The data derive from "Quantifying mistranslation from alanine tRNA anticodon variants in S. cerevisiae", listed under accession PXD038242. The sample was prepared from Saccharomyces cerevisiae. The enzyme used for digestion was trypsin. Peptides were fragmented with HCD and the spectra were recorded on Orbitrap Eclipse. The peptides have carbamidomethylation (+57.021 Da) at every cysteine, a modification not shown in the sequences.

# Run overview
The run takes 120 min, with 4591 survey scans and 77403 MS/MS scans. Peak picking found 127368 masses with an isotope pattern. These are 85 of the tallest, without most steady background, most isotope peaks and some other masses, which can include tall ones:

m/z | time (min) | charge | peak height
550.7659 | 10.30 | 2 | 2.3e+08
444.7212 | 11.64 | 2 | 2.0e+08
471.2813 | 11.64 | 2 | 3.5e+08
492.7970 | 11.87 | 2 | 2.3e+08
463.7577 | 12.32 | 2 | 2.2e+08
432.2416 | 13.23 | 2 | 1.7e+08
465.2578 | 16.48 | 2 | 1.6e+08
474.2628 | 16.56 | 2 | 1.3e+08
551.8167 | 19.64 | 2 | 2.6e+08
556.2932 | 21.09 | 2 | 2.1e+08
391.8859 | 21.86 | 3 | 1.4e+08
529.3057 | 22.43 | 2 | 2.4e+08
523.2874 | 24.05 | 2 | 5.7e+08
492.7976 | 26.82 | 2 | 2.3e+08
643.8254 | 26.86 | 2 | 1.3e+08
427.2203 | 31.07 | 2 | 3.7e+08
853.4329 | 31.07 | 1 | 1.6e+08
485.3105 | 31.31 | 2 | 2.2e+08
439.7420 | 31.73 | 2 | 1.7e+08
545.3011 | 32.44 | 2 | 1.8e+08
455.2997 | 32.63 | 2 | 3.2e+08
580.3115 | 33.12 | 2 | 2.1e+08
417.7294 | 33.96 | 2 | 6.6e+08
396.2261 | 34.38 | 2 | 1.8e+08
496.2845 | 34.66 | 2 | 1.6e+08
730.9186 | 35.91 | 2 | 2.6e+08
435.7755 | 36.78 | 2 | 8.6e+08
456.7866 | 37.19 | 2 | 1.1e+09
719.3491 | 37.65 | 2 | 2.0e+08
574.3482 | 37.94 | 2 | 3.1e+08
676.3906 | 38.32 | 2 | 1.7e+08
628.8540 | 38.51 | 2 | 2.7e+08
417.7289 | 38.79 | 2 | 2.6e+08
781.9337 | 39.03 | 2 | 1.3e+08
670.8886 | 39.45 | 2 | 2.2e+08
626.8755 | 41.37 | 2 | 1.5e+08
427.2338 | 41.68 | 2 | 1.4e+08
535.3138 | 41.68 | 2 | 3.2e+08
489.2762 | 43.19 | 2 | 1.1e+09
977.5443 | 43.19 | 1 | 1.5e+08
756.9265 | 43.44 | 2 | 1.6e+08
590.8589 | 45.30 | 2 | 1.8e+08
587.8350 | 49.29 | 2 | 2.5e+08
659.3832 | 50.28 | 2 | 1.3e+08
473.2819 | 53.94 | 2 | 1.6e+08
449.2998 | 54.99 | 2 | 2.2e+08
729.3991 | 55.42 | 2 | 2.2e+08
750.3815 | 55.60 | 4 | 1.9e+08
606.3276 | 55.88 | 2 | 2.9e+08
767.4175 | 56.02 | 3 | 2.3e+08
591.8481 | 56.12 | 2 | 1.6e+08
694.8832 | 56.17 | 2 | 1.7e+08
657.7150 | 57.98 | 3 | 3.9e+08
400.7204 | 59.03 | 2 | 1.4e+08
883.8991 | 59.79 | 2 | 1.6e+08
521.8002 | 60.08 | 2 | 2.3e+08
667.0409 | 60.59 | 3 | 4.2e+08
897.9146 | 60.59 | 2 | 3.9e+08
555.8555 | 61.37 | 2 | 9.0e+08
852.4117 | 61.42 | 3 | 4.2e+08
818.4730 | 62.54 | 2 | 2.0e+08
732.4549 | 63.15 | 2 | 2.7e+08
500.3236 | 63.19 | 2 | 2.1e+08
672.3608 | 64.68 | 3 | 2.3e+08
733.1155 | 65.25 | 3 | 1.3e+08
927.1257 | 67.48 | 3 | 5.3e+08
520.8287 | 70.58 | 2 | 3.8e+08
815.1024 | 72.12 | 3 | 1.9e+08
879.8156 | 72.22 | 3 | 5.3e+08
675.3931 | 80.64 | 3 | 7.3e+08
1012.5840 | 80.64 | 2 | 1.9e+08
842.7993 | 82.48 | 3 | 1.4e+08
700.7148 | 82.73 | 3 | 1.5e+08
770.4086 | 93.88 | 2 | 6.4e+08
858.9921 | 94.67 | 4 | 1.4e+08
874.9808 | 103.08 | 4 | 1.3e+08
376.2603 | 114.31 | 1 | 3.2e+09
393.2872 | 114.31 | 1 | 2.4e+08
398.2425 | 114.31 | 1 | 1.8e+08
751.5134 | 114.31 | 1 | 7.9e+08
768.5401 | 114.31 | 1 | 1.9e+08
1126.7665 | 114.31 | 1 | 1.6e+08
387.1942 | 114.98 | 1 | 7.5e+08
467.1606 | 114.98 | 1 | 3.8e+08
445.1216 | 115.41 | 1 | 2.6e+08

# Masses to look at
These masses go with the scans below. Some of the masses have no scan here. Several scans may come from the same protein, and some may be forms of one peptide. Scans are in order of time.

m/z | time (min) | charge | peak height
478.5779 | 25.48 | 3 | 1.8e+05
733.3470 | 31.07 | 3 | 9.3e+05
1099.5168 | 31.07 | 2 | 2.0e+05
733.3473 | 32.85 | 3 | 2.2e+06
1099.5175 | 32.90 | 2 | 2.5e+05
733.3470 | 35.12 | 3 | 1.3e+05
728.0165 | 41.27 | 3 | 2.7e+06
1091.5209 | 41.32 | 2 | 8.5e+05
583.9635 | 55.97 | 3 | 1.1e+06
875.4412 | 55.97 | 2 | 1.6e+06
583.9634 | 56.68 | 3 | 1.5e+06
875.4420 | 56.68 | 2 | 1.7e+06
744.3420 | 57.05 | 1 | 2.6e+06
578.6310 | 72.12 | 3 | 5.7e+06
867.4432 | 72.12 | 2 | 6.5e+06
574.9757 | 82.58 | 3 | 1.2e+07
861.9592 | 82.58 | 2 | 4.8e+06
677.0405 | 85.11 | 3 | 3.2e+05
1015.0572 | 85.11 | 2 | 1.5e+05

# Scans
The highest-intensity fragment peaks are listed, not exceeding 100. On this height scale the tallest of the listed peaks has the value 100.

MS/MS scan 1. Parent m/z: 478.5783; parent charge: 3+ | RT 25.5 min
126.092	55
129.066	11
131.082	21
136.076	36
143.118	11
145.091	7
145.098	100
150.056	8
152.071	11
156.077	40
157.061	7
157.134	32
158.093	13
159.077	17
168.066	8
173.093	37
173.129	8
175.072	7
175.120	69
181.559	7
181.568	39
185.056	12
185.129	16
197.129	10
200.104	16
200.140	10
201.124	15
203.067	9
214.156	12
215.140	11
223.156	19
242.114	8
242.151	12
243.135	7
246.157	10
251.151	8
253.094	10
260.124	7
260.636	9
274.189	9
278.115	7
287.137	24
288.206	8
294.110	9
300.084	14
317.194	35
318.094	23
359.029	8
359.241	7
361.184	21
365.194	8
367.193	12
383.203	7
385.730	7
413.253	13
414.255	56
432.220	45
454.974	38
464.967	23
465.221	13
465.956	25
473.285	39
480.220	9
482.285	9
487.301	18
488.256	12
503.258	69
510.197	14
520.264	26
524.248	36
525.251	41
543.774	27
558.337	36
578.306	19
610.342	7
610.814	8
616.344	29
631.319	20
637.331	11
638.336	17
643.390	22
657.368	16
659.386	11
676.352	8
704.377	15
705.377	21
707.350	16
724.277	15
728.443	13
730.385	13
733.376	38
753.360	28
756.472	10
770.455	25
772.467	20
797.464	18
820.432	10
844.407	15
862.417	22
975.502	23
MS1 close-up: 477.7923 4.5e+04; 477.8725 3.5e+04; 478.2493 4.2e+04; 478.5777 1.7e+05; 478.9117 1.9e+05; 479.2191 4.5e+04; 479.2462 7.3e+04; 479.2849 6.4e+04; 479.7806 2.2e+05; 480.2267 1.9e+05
Matched peaks: 156.077 (y1); 383.203 (y3); 520.264 (y4); 260.636 (y4++); 676.352 (y6); 733.376 (y7); 367.193 (y7++); 862.417 (y8); 975.502 (y9); 488.256 (y9++); 631.319 (y12++); 173.093 (b2); 260.124 (b3); 251.151 (y2-H2O); 365.194 (y3-H2O); 844.407 (y8-H2O); 543.774 (y10-NH3++); 242.114 (b3-H2O); 145.098 (a2); 287.137 (internal SAQ)
Ranking:
* TASAQLEGGVHNLH	99%
From: Inosine-5'-monophosphate dehydrogenase 3 (IMD3, P50095) (or a close relative)

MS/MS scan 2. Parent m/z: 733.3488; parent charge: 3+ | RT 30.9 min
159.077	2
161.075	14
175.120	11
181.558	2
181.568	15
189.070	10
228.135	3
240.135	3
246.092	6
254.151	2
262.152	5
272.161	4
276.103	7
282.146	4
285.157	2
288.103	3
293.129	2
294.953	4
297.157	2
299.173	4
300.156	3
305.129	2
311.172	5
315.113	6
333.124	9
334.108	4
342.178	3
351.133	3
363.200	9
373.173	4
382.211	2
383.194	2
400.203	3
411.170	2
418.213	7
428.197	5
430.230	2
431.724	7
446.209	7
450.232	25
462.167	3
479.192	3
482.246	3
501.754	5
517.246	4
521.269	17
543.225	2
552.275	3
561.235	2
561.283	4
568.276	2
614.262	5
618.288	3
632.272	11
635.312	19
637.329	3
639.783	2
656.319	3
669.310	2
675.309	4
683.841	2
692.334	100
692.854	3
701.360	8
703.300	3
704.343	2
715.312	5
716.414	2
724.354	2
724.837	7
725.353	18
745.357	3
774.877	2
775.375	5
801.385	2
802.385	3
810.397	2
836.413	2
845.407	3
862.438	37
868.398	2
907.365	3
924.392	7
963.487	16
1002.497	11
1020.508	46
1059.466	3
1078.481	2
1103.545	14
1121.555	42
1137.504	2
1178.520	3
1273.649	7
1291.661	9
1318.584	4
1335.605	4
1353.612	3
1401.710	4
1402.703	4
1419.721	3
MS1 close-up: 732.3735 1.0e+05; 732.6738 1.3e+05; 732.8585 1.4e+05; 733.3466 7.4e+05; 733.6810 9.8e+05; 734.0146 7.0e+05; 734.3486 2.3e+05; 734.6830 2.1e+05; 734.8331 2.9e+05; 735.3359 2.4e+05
Matched peaks: 175.120 (y1); 262.152 (y2); 363.200 (y3); 450.232 (y4); 521.269 (y5); 635.312 (y6); 692.334 (y7); 862.438 (y8); 431.724 (y8++); 963.487 (y9); 482.246 (y9++); 1020.508 (y10); 1121.555 (y11); 561.283 (y11++); 1291.661 (y12); 1419.721 (y13); 189.070 (b2); 246.092 (b3); 333.124 (b4); 446.209 (b5); 561.235 (b6); 632.272 (b7); 907.365 (b9); 1178.520 (b11); 618.288 (y6-NH3); 675.309 (y7-NH3); 845.407 (y8-NH3); 1002.497 (y10-H2O); 501.754 (y10-H2O++); 1103.545 (y11-H2O); 552.275 (y11-H2O++); 1273.649 (y12-H2O); 637.329 (y12-H2O++); 1401.710 (y13-H2O); 1402.703 (y13-NH3); 701.360 (y13-H2O++); 774.877 (y14-H2O++); 775.375 (y14-NH3++); 810.397 (y15-H2O++); 868.398 (y16-NH3++); 315.113 (b4-H2O); 428.197 (b5-H2O); 543.225 (b6-H2O); 614.262 (b7-H2O); 715.312 (b8-CH4SO); 1059.466 (b10-H2O); 1318.584 (b13-H2O); 161.075 (a2); 305.129 (a4); 418.213 (a5); 159.077 (internal TG); 228.135 (internal K[Acetyl]G); 254.151 (internal K[Acetyl]T-H2O); 272.161 (internal K[Acetyl]T); 276.103 (internal M[Oxidation]Q); 299.173 (internal QK[Acetyl]); 300.156 (internal IDA); 334.108 (internal DAM[Oxidation]); 342.178 (internal K[Acetyl]GN); 373.173 (internal GSID); 430.230 (internal K[Acetyl]TGT); 462.167 (internal DAM[Oxidation]Q); 517.246 (internal AM[Oxidation]QK[Acetyl])
Ranking:
* GMGSIDAM[Oxidation]QK[Acetyl]TGTK[Acetyl]GNASTSR	90%
From: Inosine-5'-monophosphate dehydrogenase 3 (IMD3, P50095) (or a close relative)

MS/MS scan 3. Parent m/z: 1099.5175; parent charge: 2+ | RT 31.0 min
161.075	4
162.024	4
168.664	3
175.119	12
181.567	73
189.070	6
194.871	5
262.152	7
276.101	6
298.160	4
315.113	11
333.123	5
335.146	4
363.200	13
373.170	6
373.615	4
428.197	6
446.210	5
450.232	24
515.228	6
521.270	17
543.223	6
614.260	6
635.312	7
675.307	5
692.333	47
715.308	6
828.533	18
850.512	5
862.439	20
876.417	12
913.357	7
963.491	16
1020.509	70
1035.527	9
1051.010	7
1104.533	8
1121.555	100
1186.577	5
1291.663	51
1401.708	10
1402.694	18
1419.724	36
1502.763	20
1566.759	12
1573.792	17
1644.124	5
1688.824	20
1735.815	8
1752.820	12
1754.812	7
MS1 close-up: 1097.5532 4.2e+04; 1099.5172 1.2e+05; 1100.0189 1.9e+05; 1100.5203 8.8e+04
The same neutral mass as scan 2, in a different charge state and at about the same time. The peaks in common include scan 2's y6, y7, y8, y9, y10, y11, y12 and y13.
Matched peaks: 175.119 (y1); 262.152 (y2); 363.200 (y3); 450.232 (y4); 521.270 (y5); 635.312 (y6); 692.333 (y7); 862.439 (y8); 963.491 (y9); 1020.509 (y10); 1121.555 (y11); 1291.663 (y12); 1419.724 (y13); 1566.759 (y14); 1752.820 (y16); 189.070 (b2); 333.123 (b4); 446.210 (b5); 675.307 (y7-NH3); 1104.533 (y11-NH3); 1401.708 (y13-H2O); 1402.694 (y13-NH3); 1502.763 (y14-CH4SO); 1573.792 (y15-CH4SO); 1688.824 (y16-CH4SO); 315.113 (b4-H2O); 428.197 (b5-H2O); 543.223 (b6-H2O); 614.260 (b7-H2O); 715.308 (b8-CH4SO); 161.075 (a2); 276.101 (internal M[Oxidation]Q); 373.170 (internal GSID)
Ranking:
* GMGSIDAM[Oxidation]QK[Acetyl]TGTK[Acetyl]GNASTSR	90%
From: Inosine-5'-monophosphate dehydrogenase 3 (IMD3, P50095) (or a close relative)

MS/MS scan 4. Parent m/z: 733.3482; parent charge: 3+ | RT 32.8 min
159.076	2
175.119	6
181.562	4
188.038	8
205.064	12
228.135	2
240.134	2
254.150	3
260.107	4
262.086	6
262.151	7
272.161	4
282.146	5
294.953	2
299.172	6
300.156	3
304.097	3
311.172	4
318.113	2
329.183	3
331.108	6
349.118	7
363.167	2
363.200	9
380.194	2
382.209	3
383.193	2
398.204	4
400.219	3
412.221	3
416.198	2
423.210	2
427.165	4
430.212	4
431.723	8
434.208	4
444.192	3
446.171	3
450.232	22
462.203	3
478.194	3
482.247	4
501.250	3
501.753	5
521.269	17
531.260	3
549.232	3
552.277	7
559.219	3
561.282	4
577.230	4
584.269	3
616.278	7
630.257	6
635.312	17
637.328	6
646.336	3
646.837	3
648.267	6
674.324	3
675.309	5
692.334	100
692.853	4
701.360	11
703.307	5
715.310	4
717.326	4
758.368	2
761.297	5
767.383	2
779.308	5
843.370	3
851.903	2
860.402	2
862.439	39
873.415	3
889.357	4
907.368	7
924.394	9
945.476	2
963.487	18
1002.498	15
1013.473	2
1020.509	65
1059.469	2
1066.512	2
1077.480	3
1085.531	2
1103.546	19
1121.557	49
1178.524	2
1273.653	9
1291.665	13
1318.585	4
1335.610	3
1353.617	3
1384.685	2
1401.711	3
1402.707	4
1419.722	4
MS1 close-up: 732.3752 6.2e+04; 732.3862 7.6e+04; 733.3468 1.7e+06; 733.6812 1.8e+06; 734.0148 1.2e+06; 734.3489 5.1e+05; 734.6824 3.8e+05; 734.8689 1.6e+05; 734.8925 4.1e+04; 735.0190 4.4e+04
Same precursor as scan 2, but 2 min later. A modification may sit on another residue here, which would move the fragments between the two sites. The peaks in common include that scan's y8++, y9, y9++, y10, y11, y11++, y12 and y13.
Matched peaks: 175.119 (y1); 262.151 (y2); 363.200 (y3); 450.232 (y4); 521.269 (y5); 635.312 (y6); 692.334 (y7); 862.439 (y8); 431.723 (y8++); 963.487 (y9); 482.247 (y9++); 1020.509 (y10); 1121.557 (y11); 561.282 (y11++); 1291.665 (y12); 646.336 (y12++); 1419.722 (y13); 205.064 (b2); 262.086 (b3); 349.118 (b4); 462.203 (b5); 577.230 (b6); 648.267 (b7); 779.308 (b8); 907.368 (b9); 1077.480 (b10); 1178.524 (b11); 674.324 (y7-H2O); 675.309 (y7-NH3); 423.210 (y8-NH3++); 945.476 (y9-H2O); 1002.498 (y10-H2O); 501.753 (y10-H2O++); 1103.546 (y11-H2O); 552.277 (y11-H2O++); 1273.653 (y12-H2O); 637.328 (y12-H2O++); 1401.711 (y13-H2O); 1402.707 (y13-NH3); 701.360 (y13-H2O++); 860.402 (y16-NH3++); 331.108 (b4-H2O); 398.204 (b5-CH4SO); 444.192 (b5-H2O); 559.219 (b6-H2O); 584.269 (b7-CH4SO); 630.257 (b7-H2O); 715.310 (b8-CH4SO); 761.297 (b8-H2O); 843.370 (b9-CH4SO); 889.357 (b9-H2O); 1013.473 (b10-CH4SO); 1059.469 (b10-H2O); 1318.585 (b13-H2O); 434.208 (a5); 549.232 (a6); 159.076 (internal TG); 228.135 (internal K[Acetyl]G); 254.150 (internal K[Acetyl]T-H2O); 260.107 (internal MQ); 272.161 (internal K[Acetyl]T); 299.172 (internal QK[Acetyl]); 300.156 (internal IDA); 311.172 (internal K[Acetyl]TG-H2O); 318.113 (internal DAM); 329.183 (internal K[Acetyl]TG); 382.209 (internal QK[Acetyl]T-H2O); 400.219 (internal QK[Acetyl]T); 430.212 (internal MQK[Acetyl]); 446.171 (internal DAMQ); 501.250 (internal AMQK[Acetyl]); 531.260 (internal MQK[Acetyl]T); 646.837 (y12++ isotope)
Ranking:
* GM[Oxidation]GSIDAMQK[Acetyl]TGTK[Acetyl]GNASTSR	90%
From: Inosine-5'-monophosphate dehydrogenase 3 (IMD3, P50095) (or a close relative)

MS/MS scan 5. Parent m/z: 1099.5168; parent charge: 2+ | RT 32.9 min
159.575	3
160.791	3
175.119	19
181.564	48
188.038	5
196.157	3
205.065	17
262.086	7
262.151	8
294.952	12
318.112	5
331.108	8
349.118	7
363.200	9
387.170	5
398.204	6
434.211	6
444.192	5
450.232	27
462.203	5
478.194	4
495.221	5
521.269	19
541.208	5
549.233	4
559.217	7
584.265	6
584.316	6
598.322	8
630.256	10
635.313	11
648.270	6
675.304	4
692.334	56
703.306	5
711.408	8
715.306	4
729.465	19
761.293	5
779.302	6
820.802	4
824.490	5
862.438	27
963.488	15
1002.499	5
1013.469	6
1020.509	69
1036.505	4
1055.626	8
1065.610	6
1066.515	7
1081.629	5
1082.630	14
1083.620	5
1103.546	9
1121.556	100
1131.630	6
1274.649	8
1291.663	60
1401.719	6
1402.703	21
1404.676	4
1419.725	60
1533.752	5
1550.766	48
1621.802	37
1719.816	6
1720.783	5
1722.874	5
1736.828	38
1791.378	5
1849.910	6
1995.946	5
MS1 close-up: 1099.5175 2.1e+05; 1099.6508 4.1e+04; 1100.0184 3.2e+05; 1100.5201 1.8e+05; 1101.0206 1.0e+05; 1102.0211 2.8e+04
Same precursor as scan 3, but 2 min later. A modification may sit on another residue here, which would move the fragments between the two sites. Recurring here: scan 3's y6, y7, y8, y9, y10, y11, y12 and y13.
Matched peaks: 175.119 (y1); 262.151 (y2); 363.200 (y3); 450.232 (y4); 521.269 (y5); 635.313 (y6); 692.334 (y7); 862.438 (y8); 963.488 (y9); 1020.509 (y10); 1121.556 (y11); 1291.663 (y12); 1419.725 (y13); 1550.766 (y14); 1621.802 (y15); 1736.828 (y16); 1849.910 (y17); 205.065 (b2); 262.086 (b3); 349.118 (b4); 462.203 (b5); 648.270 (b7); 779.302 (b8); 675.304 (y7-NH3); 1002.499 (y10-H2O); 1103.546 (y11-H2O); 1401.719 (y13-H2O); 1402.703 (y13-NH3); 1719.816 (y16-NH3); 331.108 (b4-H2O); 398.204 (b5-CH4SO); 444.192 (b5-H2O); 559.217 (b6-H2O); 584.265 (b7-CH4SO); 630.256 (b7-H2O); 715.306 (b8-CH4SO); 761.293 (b8-H2O); 1013.469 (b10-CH4SO); 434.211 (a5); 318.112 (internal DAM)
Ranking:
* GM[Oxidation]GSIDAMQK[Acetyl]TGTK[Acetyl]GNASTSR	90%
From: Inosine-5'-monophosphate dehydrogenase 3 (IMD3, P50095) (or a close relative)

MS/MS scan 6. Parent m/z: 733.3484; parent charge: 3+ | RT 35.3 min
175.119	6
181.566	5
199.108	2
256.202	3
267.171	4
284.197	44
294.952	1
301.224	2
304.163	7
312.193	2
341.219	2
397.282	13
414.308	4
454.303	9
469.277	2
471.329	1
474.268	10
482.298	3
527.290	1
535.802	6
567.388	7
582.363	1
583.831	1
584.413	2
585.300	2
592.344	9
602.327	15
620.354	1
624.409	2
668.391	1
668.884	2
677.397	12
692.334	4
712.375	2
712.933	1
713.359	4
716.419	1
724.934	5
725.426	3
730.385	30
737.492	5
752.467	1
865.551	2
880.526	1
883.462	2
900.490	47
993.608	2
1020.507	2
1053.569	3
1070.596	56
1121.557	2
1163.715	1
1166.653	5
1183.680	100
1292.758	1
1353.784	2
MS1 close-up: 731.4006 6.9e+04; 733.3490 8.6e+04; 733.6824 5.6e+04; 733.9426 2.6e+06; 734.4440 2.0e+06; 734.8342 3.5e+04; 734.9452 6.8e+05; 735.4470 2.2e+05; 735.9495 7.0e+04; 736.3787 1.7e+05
Matched peaks: nothing assigned
Ranking: none found

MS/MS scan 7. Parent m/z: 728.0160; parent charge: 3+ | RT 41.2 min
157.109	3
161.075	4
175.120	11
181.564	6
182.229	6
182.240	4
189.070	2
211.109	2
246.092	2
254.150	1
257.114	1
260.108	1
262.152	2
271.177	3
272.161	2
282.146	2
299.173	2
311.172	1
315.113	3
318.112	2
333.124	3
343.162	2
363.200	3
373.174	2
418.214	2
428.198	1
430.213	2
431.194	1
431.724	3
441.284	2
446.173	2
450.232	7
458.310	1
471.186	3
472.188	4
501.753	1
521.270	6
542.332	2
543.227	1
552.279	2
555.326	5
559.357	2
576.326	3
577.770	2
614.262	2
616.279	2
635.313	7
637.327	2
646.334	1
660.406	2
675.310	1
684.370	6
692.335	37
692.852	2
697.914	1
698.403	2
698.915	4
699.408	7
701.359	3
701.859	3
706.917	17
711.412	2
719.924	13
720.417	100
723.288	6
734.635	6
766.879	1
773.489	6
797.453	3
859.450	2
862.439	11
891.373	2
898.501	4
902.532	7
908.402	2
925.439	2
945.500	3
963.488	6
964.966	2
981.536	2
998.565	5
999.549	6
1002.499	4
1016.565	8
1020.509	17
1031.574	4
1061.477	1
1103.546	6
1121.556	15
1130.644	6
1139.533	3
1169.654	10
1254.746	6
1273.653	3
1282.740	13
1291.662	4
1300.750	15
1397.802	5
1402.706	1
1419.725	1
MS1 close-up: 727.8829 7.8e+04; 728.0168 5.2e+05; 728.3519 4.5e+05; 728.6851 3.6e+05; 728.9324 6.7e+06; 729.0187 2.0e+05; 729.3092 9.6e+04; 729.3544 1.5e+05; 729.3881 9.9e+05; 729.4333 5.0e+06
Compared with scan 5, the neutral mass is about 15.99 Da lighter. Recurring here: that scan's y6, y7, y8, y9, y10, y11, y12 and y13. Shifted by that mass: that scan's b2 to 189.070, b3 to 246.092, b4 to 333.124.
Matched peaks: 175.120 (y1); 262.152 (y2); 363.200 (y3); 450.232 (y4); 521.270 (y5); 635.313 (y6); 692.335 (y7); 862.439 (y8); 431.724 (y8++); 963.488 (y9); 1020.509 (y10); 1121.556 (y11); 1291.662 (y12); 646.334 (y12++); 1419.725 (y13); 189.070 (b2); 246.092 (b3); 333.124 (b4); 891.373 (b9); 1061.477 (b10); 157.109 (y1-H2O); 675.310 (y7-NH3); 1002.499 (y10-H2O); 501.753 (y10-H2O++); 1103.546 (y11-H2O); 552.279 (y11-H2O++); 1273.653 (y12-H2O); 637.327 (y12-H2O++); 1402.706 (y13-NH3); 701.359 (y13-H2O++); 766.879 (y14-H2O++); 315.113 (b4-H2O); 428.198 (b5-H2O); 543.227 (b6-H2O); 614.262 (b7-H2O); 161.075 (a2); 318.112 (internal DAM); 373.174 (internal GSID); 430.213 (internal MQK[Acetyl]); 446.173 (internal DAMQ); 701.859 (y13-H2O++ isotope)
Ranking:
* GMGSIDAMQK[Acetyl]TGTK[Acetyl]GNASTSR	90%
From: Inosine-5'-monophosphate dehydrogenase 3 (IMD3, P50095) (or a close relative)

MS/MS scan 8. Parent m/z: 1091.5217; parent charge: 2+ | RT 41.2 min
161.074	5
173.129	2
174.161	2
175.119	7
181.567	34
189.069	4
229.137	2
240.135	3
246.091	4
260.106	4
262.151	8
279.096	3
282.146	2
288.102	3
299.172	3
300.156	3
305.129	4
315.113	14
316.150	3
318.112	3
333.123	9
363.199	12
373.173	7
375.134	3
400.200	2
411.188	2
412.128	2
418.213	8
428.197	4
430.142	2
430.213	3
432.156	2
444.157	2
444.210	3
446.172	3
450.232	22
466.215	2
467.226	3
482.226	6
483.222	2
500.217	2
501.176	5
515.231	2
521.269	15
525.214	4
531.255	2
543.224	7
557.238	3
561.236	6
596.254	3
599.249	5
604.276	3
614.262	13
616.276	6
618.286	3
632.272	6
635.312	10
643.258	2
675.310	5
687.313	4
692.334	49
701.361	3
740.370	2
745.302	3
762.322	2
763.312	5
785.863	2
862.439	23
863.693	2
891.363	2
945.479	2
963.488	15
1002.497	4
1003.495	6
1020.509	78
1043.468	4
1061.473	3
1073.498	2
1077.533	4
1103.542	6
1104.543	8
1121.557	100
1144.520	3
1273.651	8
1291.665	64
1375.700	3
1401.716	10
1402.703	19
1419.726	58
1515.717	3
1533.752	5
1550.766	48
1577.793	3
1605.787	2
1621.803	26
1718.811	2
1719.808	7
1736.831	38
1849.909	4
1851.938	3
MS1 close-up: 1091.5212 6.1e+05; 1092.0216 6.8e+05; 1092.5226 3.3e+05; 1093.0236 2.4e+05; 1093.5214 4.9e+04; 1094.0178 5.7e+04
Same neutral mass as scan 7, at another charge and at about the same time. Recurring here: scan 7's y6, y7, y8, y9, y10, y11, y12 and y13.
Matched peaks: 175.119 (y1); 262.151 (y2); 363.199 (y3); 450.232 (y4); 521.269 (y5); 635.312 (y6); 692.334 (y7); 862.439 (y8); 963.488 (y9); 1020.509 (y10); 1121.557 (y11); 1291.665 (y12); 1419.726 (y13); 1550.766 (y14); 1621.803 (y15); 1736.831 (y16); 1849.909 (y17); 189.069 (b2); 246.091 (b3); 333.123 (b4); 561.236 (b6); 632.272 (b7); 763.312 (b8); 1061.473 (b10); 618.286 (y6-NH3); 675.310 (y7-NH3); 945.479 (y9-H2O); 1002.497 (y10-H2O); 1103.542 (y11-H2O); 1273.651 (y12-H2O); 1401.716 (y13-H2O); 1402.703 (y13-NH3); 701.361 (y13-H2O++); 1718.811 (y16-H2O); 1719.808 (y16-NH3); 315.113 (b4-H2O); 428.197 (b5-H2O); 543.224 (b6-H2O); 614.262 (b7-H2O); 745.302 (b8-H2O); 1043.468 (b10-H2O); 1144.520 (b11-H2O); 161.074 (a2); 305.129 (a4); 604.276 (a7); 260.106 (internal MQ); 299.172 (internal QK[Acetyl]); 300.156 (internal IDA); 316.150 (internal SID); 318.112 (internal DAM); 373.173 (internal GSID); 430.213 (internal MQK[Acetyl]); 446.172 (internal DAMQ); 1104.543 (y11-H2O isotope)
Ranking:
* GMGSIDAMQK[Acetyl]TGTK[Acetyl]GNASTSR	90%
From: Inosine-5'-monophosphate dehydrogenase 3 (IMD3, P50095) (or a close relative)

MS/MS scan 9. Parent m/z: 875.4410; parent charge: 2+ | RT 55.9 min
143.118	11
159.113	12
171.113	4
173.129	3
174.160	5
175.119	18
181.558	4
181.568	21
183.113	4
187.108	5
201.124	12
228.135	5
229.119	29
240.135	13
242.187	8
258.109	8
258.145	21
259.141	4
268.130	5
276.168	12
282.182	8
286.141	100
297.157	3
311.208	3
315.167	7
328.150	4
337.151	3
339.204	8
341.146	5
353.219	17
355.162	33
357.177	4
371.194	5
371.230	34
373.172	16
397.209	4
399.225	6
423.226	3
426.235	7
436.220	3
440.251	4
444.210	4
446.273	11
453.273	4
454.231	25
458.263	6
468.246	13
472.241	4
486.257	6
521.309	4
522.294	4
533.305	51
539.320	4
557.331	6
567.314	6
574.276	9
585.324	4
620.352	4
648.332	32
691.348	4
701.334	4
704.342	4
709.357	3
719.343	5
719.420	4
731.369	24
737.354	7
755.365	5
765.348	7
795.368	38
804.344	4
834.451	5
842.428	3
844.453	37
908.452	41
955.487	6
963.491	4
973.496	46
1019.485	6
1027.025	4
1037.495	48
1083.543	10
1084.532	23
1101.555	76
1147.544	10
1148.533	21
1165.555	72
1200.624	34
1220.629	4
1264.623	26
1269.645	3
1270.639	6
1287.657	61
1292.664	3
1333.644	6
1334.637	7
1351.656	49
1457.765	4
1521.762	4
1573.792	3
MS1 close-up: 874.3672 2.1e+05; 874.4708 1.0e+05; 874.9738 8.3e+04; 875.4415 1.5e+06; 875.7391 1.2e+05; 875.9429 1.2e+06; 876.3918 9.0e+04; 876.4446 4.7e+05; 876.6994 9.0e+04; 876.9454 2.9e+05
Matched peaks: 175.119 (y1); 276.168 (y2); 446.273 (y3); 533.305 (y4); 648.332 (y5); 795.368 (y6); 908.452 (y7); 1037.495 (y8); 1165.555 (y9); 1264.623 (y10); 1351.656 (y11); 1521.762 (y13); 229.119 (b2); 286.141 (b3); 399.225 (b4); 486.257 (b5); 585.324 (b6); 842.428 (b8); 259.141 (y2-NH3); 731.369 (y6-CH4SO); 844.453 (y7-CH4SO); 973.496 (y8-CH4SO); 1019.485 (y8-H2O); 1101.555 (y9-CH4SO); 1147.544 (y9-H2O); 1148.533 (y9-NH3); 574.276 (y9-H2O++); 1200.624 (y10-CH4SO); 1287.657 (y11-CH4SO); 1333.644 (y11-H2O); 1334.637 (y11-NH3); 1457.765 (y13-CH4SO); 268.130 (b3-H2O); 468.246 (b5-H2O); 567.314 (b6-H2O); 1084.532 (b10-H2O); 201.124 (a2); 258.145 (a3); 371.230 (a4); 458.263 (a5); 557.331 (a6); 159.113 (internal SV-CO); 171.113 (internal GL); 187.108 (internal SV); 228.135 (internal VQ); 258.109 (internal QE); 297.157 (internal SVQ-H2O); 315.167 (internal SVQ); 355.162 (internal DSK[Acetyl]-H2O); 357.177 (internal VQE); 371.194 (internal QEL); 373.172 (internal DSK[Acetyl]); 444.210 (internal SVQE); 143.118 (K(ac) immonium)
Ranking:
* LDGLSVQELM[Oxidation]DSK[Acetyl]TR	99%
From: Inosine-5'-monophosphate dehydrogenase 3 (IMD3, P50095)

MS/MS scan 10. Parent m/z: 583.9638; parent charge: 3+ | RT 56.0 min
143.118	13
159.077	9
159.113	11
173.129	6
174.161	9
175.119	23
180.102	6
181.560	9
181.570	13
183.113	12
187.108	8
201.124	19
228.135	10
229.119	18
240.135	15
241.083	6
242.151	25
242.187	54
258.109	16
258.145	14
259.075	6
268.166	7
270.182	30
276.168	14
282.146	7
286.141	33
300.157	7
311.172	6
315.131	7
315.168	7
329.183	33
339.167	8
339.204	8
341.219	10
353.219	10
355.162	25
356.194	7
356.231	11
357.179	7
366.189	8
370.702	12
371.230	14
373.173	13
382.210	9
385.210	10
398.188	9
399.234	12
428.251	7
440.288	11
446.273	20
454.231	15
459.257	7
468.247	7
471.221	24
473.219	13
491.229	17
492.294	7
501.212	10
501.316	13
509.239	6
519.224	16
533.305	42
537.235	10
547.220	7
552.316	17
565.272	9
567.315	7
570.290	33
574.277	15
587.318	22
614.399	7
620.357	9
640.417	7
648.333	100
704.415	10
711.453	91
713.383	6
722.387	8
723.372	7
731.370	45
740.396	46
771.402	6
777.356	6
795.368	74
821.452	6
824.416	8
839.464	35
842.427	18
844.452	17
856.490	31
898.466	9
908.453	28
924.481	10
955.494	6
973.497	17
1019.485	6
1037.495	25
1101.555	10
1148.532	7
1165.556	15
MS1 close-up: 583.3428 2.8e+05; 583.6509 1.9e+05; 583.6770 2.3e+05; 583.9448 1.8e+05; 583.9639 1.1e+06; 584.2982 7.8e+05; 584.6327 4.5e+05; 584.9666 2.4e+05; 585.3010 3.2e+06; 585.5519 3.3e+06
The same neutral mass as scan 9, at another charge and at about the same time. Shared peaks include scan 9's y2, y3, y4, y5, y6, y7, y8 and y9.
Matched peaks: 175.119 (y1); 276.168 (y2); 446.273 (y3); 533.305 (y4); 648.333 (y5); 795.368 (y6); 398.188 (y6++); 908.453 (y7); 1037.495 (y8); 1165.556 (y9); 229.119 (b2); 286.141 (b3); 713.383 (b7); 842.427 (b8); 731.370 (y6-CH4SO); 777.356 (y6-H2O); 366.189 (y6-CH4SO++); 844.452 (y7-CH4SO); 973.497 (y8-CH4SO); 1019.485 (y8-H2O); 1101.555 (y9-CH4SO); 1148.532 (y9-NH3); 574.277 (y9-H2O++); 468.247 (b5-H2O); 567.315 (b6-H2O); 824.416 (b8-H2O); 201.124 (a2); 258.145 (a3); 315.168 (internal SVQ); 339.167 (internal VQE-H2O); 355.162 (internal DSK[Acetyl]-H2O); 357.179 (internal VQE); 373.173 (internal DSK[Acetyl]); 428.251 (internal LSVQ); 143.118 (K(ac) immonium)
Ranking:
* LDGLSVQELM[Oxidation]DSK[Acetyl]TR	98%
From: Inosine-5'-monophosphate dehydrogenase 3 (IMD3, P50095)

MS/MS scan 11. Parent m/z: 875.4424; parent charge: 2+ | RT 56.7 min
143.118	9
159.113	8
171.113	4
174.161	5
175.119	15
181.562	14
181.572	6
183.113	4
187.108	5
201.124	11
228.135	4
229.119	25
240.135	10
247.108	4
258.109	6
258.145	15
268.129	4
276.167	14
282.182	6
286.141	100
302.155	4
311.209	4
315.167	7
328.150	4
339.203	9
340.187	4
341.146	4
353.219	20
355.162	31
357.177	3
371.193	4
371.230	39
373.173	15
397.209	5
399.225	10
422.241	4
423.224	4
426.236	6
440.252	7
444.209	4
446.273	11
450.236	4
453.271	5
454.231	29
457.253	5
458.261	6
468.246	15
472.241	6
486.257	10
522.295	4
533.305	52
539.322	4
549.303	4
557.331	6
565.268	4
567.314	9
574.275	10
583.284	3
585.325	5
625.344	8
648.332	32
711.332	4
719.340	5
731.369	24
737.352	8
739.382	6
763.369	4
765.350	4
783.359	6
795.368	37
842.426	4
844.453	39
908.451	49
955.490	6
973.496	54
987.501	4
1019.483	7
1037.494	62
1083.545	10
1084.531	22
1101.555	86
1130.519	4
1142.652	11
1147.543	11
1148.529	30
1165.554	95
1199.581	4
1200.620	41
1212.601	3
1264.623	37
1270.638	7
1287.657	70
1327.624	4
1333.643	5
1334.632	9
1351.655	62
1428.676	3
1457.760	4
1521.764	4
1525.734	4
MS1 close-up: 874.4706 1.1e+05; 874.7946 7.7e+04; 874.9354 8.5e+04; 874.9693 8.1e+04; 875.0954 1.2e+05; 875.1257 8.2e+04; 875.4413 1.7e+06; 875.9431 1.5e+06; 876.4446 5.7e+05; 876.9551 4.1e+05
Same neutral mass as scan 10, at another charge. Recurring here: that scan's y2, y3, y4, y5, y6, y7, y8 and y9.
Matched peaks: 175.119 (y1); 276.167 (y2); 446.273 (y3); 533.305 (y4); 648.332 (y5); 795.368 (y6); 908.451 (y7); 1037.494 (y8); 1165.554 (y9); 583.284 (y9++); 1264.623 (y10); 1351.655 (y11); 1521.764 (y13); 229.119 (b2); 286.141 (b3); 399.225 (b4); 486.257 (b5); 585.325 (b6); 842.426 (b8); 731.369 (y6-CH4SO); 844.453 (y7-CH4SO); 973.496 (y8-CH4SO); 1019.483 (y8-H2O); 1101.555 (y9-CH4SO); 1147.543 (y9-H2O); 1148.529 (y9-NH3); 574.275 (y9-H2O++); 1200.620 (y10-CH4SO); 1287.657 (y11-CH4SO); 1333.643 (y11-H2O); 1334.632 (y11-NH3); 1457.760 (y13-CH4SO); 268.129 (b3-H2O); 468.246 (b5-H2O); 567.314 (b6-H2O); 1084.531 (b10-H2O); 201.124 (a2); 258.145 (a3); 371.230 (a4); 458.261 (a5); 557.331 (a6); 159.113 (internal SV-CO); 171.113 (internal GL); 187.108 (internal SV); 228.135 (internal VQ); 258.109 (internal QE); 315.167 (internal SVQ); 355.162 (internal DSK[Acetyl]-H2O); 357.177 (internal VQE); 371.193 (internal QEL); 373.173 (internal DSK[Acetyl]); 444.209 (internal SVQE); 143.118 (K(ac) immonium)
Ranking:
* LDGLSVQELM[Oxidation]DSK[Acetyl]TR	99%
From: Inosine-5'-monophosphate dehydrogenase 3 (IMD3, P50095)

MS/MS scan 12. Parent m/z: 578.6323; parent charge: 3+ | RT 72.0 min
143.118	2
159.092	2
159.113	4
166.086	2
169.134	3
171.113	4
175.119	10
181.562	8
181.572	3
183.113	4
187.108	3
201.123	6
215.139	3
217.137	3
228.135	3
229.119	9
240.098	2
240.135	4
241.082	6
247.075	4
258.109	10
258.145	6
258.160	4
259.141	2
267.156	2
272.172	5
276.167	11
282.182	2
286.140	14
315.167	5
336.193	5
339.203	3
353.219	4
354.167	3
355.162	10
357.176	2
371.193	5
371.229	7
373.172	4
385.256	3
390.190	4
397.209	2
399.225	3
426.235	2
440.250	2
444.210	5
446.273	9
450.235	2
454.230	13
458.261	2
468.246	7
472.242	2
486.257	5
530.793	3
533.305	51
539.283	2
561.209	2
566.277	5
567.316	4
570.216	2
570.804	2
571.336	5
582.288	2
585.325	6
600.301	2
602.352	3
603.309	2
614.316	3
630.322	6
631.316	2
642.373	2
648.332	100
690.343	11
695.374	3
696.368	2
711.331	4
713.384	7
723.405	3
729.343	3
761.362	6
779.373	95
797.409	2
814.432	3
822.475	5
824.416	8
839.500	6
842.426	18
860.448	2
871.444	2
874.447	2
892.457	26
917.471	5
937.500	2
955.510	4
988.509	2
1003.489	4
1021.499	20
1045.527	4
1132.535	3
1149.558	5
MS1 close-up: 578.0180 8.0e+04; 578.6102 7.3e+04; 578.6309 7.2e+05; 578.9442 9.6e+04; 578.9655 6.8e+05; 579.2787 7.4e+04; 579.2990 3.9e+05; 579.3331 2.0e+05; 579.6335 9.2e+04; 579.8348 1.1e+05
Relative to scan 9, the neutral mass is about 15.99 Da lighter. Recurring here: scan 9's b5, b6, b8, y1, y2, y3, y4 and y5. Moved by the same mass: scan 9's y6 to 779.373, y7 to 892.457, y8 to 1021.499, y9 to 1149.558.
Matched peaks: 175.119 (y1); 276.167 (y2); 446.273 (y3); 533.305 (y4); 267.156 (y4++); 648.332 (y5); 779.373 (y6); 390.190 (y6++); 892.457 (y7); 1021.499 (y8); 1149.558 (y9); 229.119 (b2); 286.140 (b3); 399.225 (b4); 486.257 (b5); 585.325 (b6); 713.384 (b7); 842.426 (b8); 955.510 (b9); 259.141 (y2-NH3); 630.322 (y5-H2O); 761.362 (y6-H2O); 874.447 (y7-H2O); 1003.489 (y8-H2O); 1132.535 (y9-NH3); 566.277 (y9-H2O++); 468.246 (b5-H2O); 567.316 (b6-H2O); 695.374 (b7-H2O); 824.416 (b8-H2O); 937.500 (b9-H2O); 201.123 (a2); 258.145 (a3); 371.229 (a4); 458.261 (a5); 814.432 (a8); 159.113 (internal SV-CO); 171.113 (internal GL); 187.108 (internal SV); 228.135 (internal VQ); 240.098 (internal QE-H2O); 247.075 (internal MD); 258.109 (internal QE); 315.167 (internal SVQ); 355.162 (internal DSK[Acetyl]-H2O); 357.176 (internal VQE); 371.193 (internal QEL); 373.172 (internal DSK[Acetyl]); 444.210 (internal SVQE); 143.118 (K(ac) immonium)
Ranking:
* LDGLSVQELMDSK[Acetyl]TR	99%
From: Inosine-5'-monophosphate dehydrogenase 3 (IMD3, P50095)

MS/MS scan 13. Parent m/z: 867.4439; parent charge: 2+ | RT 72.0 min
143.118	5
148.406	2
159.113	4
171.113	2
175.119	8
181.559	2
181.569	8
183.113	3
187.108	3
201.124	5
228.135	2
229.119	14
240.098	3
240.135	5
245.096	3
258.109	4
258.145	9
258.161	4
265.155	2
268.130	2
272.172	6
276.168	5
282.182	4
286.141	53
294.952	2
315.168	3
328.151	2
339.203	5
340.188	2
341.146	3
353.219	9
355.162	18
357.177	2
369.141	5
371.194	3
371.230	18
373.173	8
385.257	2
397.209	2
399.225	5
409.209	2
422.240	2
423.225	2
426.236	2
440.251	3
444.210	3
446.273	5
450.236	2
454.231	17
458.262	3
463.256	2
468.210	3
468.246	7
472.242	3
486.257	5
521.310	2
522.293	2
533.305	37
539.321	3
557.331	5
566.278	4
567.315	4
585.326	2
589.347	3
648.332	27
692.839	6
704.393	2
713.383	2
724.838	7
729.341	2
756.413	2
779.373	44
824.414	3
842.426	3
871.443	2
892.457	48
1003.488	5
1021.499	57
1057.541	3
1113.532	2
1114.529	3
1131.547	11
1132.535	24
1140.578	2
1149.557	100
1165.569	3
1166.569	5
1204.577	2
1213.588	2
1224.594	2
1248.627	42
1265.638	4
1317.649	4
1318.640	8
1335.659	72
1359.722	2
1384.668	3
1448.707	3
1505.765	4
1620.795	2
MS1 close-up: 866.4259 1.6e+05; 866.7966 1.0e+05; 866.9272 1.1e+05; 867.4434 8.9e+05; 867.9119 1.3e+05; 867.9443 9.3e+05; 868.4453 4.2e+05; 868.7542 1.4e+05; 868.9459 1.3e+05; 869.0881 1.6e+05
Same neutral mass as scan 12, in a different charge state and at about the same time. Recurring here: scan 12's y2, y3, y4, y5, y6, y7, y8 and y9.
Matched peaks: 175.119 (y1); 276.168 (y2); 446.273 (y3); 533.305 (y4); 648.332 (y5); 779.373 (y6); 892.457 (y7); 1021.499 (y8); 1149.557 (y9); 1248.627 (y10); 1335.659 (y11); 1505.765 (y13); 1620.795 (y14); 229.119 (b2); 286.141 (b3); 399.225 (b4); 486.257 (b5); 585.326 (b6); 713.383 (b7); 842.426 (b8); 1003.488 (y8-H2O); 1131.547 (y9-H2O); 1132.535 (y9-NH3); 566.278 (y9-H2O++); 1317.649 (y11-H2O); 1318.640 (y11-NH3); 268.130 (b3-H2O); 468.246 (b5-H2O); 567.315 (b6-H2O); 824.414 (b8-H2O); 201.124 (a2); 258.145 (a3); 371.230 (a4); 458.262 (a5); 557.331 (a6); 159.113 (internal SV-CO); 171.113 (internal GL); 187.108 (internal SV); 228.135 (internal VQ); 240.098 (internal QE-H2O); 258.109 (internal QE); 315.168 (internal SVQ); 355.162 (internal DSK[Acetyl]-H2O); 357.177 (internal VQE); 371.194 (internal QEL); 373.173 (internal DSK[Acetyl]); 444.210 (internal SVQE); 143.118 (K(ac) immonium)
Ranking:
* LDGLSVQELMDSK[Acetyl]TR	99%
From: Inosine-5'-monophosphate dehydrogenase 3 (IMD3, P50095)

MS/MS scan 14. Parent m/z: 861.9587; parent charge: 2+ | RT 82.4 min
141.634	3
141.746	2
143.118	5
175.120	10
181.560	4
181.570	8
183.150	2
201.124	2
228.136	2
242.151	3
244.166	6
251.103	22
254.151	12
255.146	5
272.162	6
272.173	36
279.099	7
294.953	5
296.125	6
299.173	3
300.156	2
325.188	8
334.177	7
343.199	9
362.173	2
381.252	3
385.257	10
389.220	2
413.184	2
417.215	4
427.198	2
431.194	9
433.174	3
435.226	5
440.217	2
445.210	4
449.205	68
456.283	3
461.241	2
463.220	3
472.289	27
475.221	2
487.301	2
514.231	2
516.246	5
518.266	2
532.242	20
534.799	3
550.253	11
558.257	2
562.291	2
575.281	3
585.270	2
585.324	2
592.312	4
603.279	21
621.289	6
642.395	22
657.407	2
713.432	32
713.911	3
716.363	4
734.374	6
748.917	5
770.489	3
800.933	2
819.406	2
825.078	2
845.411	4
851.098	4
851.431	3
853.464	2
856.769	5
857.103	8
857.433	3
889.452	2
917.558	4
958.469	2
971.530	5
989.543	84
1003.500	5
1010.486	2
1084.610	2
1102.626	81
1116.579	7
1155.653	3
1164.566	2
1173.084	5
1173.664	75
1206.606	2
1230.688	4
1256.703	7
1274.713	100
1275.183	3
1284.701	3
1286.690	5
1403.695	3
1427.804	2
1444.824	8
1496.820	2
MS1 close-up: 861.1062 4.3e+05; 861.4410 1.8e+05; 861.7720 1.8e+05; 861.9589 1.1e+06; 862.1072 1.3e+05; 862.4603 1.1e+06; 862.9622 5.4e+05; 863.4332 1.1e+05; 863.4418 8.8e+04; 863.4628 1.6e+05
Matched peaks: 175.120 (y1); 272.173 (y2); 385.257 (y3); 472.289 (y4); 642.395 (y5); 713.432 (y6); 989.543 (y8); 1102.626 (y9); 1173.664 (y10); 1274.713 (y11); 1444.824 (y12); 279.099 (b2); 449.205 (b3); 550.253 (b4); 621.289 (b5); 734.374 (b6); 1010.486 (b8); 255.146 (y2-NH3); 971.530 (y8-H2O); 1084.610 (y9-H2O); 1155.653 (y10-H2O); 1256.703 (y11-H2O); 1427.804 (y12-NH3); 713.911 (y12-H2O++); 431.194 (b3-H2O); 532.242 (b4-H2O); 603.279 (b5-H2O); 716.363 (b6-H2O); 845.411 (b7-H2O); 251.103 (a2); 201.124 (internal SL); 242.151 (internal AK[Acetyl]); 244.166 (internal K[Acetyl]T-CO); 254.151 (internal K[Acetyl]T-H2O); 272.162 (internal K[Acetyl]T); 325.188 (internal K[Acetyl]TA-H2O); 334.177 (internal YK[Acetyl]); 343.199 (internal K[Acetyl]TA); 389.220 (internal FAK[Acetyl]); 417.215 (internal YK[Acetyl]T-H2O); 435.226 (internal YK[Acetyl]T); 456.283 (internal K[Acetyl]TAL); 461.241 (internal ALEF); 518.266 (internal EFAK[Acetyl]); 143.118 (K(ac) immonium)
Ranking:
* DYK[Acetyl]TALEFAK[Acetyl]SLPR	90%
From: Inosine-5'-monophosphate dehydrogenase 3 (IMD3, P50095)

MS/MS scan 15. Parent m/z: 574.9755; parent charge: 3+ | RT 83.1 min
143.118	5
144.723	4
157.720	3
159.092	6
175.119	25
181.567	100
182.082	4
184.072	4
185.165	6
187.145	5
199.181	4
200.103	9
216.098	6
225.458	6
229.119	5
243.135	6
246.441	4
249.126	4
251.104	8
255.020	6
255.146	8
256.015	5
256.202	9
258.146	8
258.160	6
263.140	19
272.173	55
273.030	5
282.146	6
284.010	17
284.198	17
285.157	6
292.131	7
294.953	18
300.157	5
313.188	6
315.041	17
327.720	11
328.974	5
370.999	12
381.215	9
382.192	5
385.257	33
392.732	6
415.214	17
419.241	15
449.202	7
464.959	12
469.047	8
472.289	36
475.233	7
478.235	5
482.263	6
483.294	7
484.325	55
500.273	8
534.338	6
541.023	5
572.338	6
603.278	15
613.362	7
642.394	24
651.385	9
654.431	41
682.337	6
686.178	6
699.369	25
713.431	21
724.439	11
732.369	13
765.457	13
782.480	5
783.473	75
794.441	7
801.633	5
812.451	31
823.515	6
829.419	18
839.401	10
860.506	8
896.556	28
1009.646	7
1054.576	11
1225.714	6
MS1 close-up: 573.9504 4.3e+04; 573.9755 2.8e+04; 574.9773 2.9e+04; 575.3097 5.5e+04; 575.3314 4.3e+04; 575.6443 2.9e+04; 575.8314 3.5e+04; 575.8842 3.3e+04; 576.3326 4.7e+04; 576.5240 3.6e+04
The same neutral mass as scan 14, in a different charge state. Recurring here: scan 14's b3, y1, y2, y3, y4, y5 and y6.
Matched peaks: 175.119 (y1); 272.173 (y2); 385.257 (y3); 472.289 (y4); 642.394 (y5); 713.431 (y6); 860.506 (y7); 449.202 (b3); 255.146 (y2-NH3); 313.188 (y5-NH3++); 216.098 (b3-H2O++); 603.278 (b5-H2O); 251.104 (a2); 143.118 (K(ac) immonium)
Ranking:
* DYK[Acetyl]TALEFAK[Acetyl]SLPR	90%
From: Inosine-5'-monophosphate dehydrogenase 3 (IMD3, P50095)

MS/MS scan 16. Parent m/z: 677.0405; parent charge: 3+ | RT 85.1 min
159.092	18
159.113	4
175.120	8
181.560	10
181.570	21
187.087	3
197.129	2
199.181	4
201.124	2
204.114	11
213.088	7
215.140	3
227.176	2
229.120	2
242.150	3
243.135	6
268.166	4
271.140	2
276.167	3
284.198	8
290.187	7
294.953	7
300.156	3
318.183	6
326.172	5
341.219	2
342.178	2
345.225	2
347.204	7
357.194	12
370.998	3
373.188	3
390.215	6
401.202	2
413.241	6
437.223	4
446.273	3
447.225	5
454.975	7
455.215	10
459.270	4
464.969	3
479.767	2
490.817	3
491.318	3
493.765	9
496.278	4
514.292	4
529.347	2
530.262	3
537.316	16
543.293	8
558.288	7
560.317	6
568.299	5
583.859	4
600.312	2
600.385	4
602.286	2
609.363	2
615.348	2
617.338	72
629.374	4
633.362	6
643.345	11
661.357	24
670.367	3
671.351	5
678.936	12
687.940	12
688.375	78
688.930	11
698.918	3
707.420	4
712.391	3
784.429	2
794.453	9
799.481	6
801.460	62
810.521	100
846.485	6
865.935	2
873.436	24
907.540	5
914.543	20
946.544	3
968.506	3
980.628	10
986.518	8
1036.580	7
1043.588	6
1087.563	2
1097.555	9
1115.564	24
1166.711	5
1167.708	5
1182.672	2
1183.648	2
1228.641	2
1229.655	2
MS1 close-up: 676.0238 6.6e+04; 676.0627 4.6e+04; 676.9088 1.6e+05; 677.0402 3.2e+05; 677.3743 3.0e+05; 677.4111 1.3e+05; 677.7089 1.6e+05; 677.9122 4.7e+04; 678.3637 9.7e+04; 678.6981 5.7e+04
Matched peaks: 175.120 (y1); 276.167 (y2); 347.204 (y3); 446.273 (y4); 560.317 (y5); 617.338 (y6); 688.375 (y7); 801.460 (y8); 914.543 (y9); 1043.588 (y10); 284.198 (b2); 413.241 (b3); 514.292 (b4); 661.357 (b5); 873.436 (b7); 437.223 (b7++); 986.518 (b8); 493.765 (b8++); 1115.564 (b9); 558.288 (b9++); 1228.641 (b10); 543.293 (y5-NH3); 600.312 (y6-NH3); 670.367 (y7-H2O); 784.429 (y8-NH3); 496.278 (b4-H2O); 643.345 (b5-H2O); 968.506 (b8-H2O); 1097.555 (b9-H2O); 633.362 (a5); 1087.563 (a9); 199.181 (internal II-CO); 201.124 (internal DL-CO); 213.088 (internal PD); 215.140 (internal LE-CO); 227.176 (internal II); 229.120 (internal DL); 242.150 (internal IAG); 243.135 (internal LE); 271.140 (internal GNV); 300.156 (internal K[Acetyl]E); 326.172 (internal PDL); 342.178 (internal AGNV); 401.202 (internal K[Acetyl]ET); 455.215 (internal PDLE); 568.299 (internal PDLEI); 1229.655 (b10 isotope)
Ranking:
* IK[Acetyl]ETFPDLEIIAGNVATR	70%
* [Acetyl]-IKETFPDLEIIAGNVATR	25%
Same sequence; the site is what is uncertain.
From: Inosine-5'-monophosphate dehydrogenase 3 (IMD3, P50095) (or a close relative)

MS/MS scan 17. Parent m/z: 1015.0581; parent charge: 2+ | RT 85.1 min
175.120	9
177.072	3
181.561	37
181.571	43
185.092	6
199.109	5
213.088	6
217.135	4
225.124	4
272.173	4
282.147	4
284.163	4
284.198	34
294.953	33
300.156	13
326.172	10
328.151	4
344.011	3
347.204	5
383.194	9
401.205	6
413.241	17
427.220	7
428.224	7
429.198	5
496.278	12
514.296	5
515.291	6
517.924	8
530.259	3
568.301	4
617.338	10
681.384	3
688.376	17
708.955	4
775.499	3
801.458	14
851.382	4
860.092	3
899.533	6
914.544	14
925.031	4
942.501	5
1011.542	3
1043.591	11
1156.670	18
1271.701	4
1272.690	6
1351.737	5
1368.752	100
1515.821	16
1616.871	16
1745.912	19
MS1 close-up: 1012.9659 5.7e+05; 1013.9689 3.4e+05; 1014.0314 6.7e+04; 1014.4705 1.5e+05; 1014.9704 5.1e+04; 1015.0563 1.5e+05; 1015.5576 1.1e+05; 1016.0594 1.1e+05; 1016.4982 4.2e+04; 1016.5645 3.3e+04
Matched peaks: 175.120 (y1); 347.204 (y3); 617.338 (y6); 688.376 (y7); 801.458 (y8); 914.544 (y9); 1043.591 (y10); 1156.670 (y11); 1271.701 (y12); 1368.752 (y13); 1515.821 (y14); 1616.871 (y15); 1745.912 (y16); 284.198 (b2); 413.241 (b3); 1351.737 (y13-NH3); 496.278 (b4-H2O); 185.092 (internal PD-CO); 213.088 (internal PD); 282.147 (internal K[Acetyl]E-H2O); 300.156 (internal K[Acetyl]E); 326.172 (internal PDL); 383.194 (internal K[Acetyl]ET-H2O); 401.205 (internal K[Acetyl]ET); 568.301 (internal PDLEI); 681.384 (internal PDLEII)
Ranking:
* IK[Acetyl]ETFPDLEIIAGNVATR	99%
From: Inosine-5'-monophosphate dehydrogenase 3 (IMD3, P50095) (or a close relative)

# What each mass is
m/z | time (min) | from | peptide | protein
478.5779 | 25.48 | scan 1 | TASAQLEGGVHNLH | IMD3 (or a close relative)
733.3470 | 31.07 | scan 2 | GMGSIDAM[Oxidation]QK[Acetyl]TGTK[Acetyl]GNASTSR | IMD3 (or a close relative)
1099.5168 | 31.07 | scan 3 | GMGSIDAM[Oxidation]QK[Acetyl]TGTK[Acetyl]GNASTSR | IMD3 (or a close relative)
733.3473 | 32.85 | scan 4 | GM[Oxidation]GSIDAMQK[Acetyl]TGTK[Acetyl]GNASTSR | IMD3 (or a close relative)
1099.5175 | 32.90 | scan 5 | GM[Oxidation]GSIDAMQK[Acetyl]TGTK[Acetyl]GNASTSR | IMD3 (or a close relative)
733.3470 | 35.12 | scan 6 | unassigned | -
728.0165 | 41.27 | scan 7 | GMGSIDAMQK[Acetyl]TGTK[Acetyl]GNASTSR | IMD3 (or a close relative)
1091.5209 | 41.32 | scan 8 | GMGSIDAMQK[Acetyl]TGTK[Acetyl]GNASTSR | IMD3 (or a close relative)
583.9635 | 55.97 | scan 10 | LDGLSVQELM[Oxidation]DSK[Acetyl]TR | IMD3
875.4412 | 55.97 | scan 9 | LDGLSVQELM[Oxidation]DSK[Acetyl]TR | IMD3
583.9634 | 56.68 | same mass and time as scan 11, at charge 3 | LDGLSVQELM[Oxidation]DSK[Acetyl]TR | IMD3
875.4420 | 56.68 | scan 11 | LDGLSVQELM[Oxidation]DSK[Acetyl]TR | IMD3
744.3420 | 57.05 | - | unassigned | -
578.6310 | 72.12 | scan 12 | LDGLSVQELMDSK[Acetyl]TR | IMD3
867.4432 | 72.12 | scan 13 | LDGLSVQELMDSK[Acetyl]TR | IMD3
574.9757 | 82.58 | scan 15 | DYK[Acetyl]TALEFAK[Acetyl]SLPR | IMD3
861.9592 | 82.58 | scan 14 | DYK[Acetyl]TALEFAK[Acetyl]SLPR | IMD3
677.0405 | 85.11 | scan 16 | IK[Acetyl]ETFPDLEIIAGNVATR (site uncertain) | IMD3 (or a close relative)
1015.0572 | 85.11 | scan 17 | IK[Acetyl]ETFPDLEIIAGNVATR | IMD3 (or a close relative)

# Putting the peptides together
- Scans 1, 2, 3, 4, 5, 7, 8, 9, 10, 11, 12, 13, 14, 15, 16 and 17: 5 peptides of Inosine-5'-monophosphate dehydrogenase 3 (IMD3, P50095). These scans cover residues 6-34, 294-311, 417-437 and 502-515 of its 523 residues. 3 of the peptides could also come from a close relative.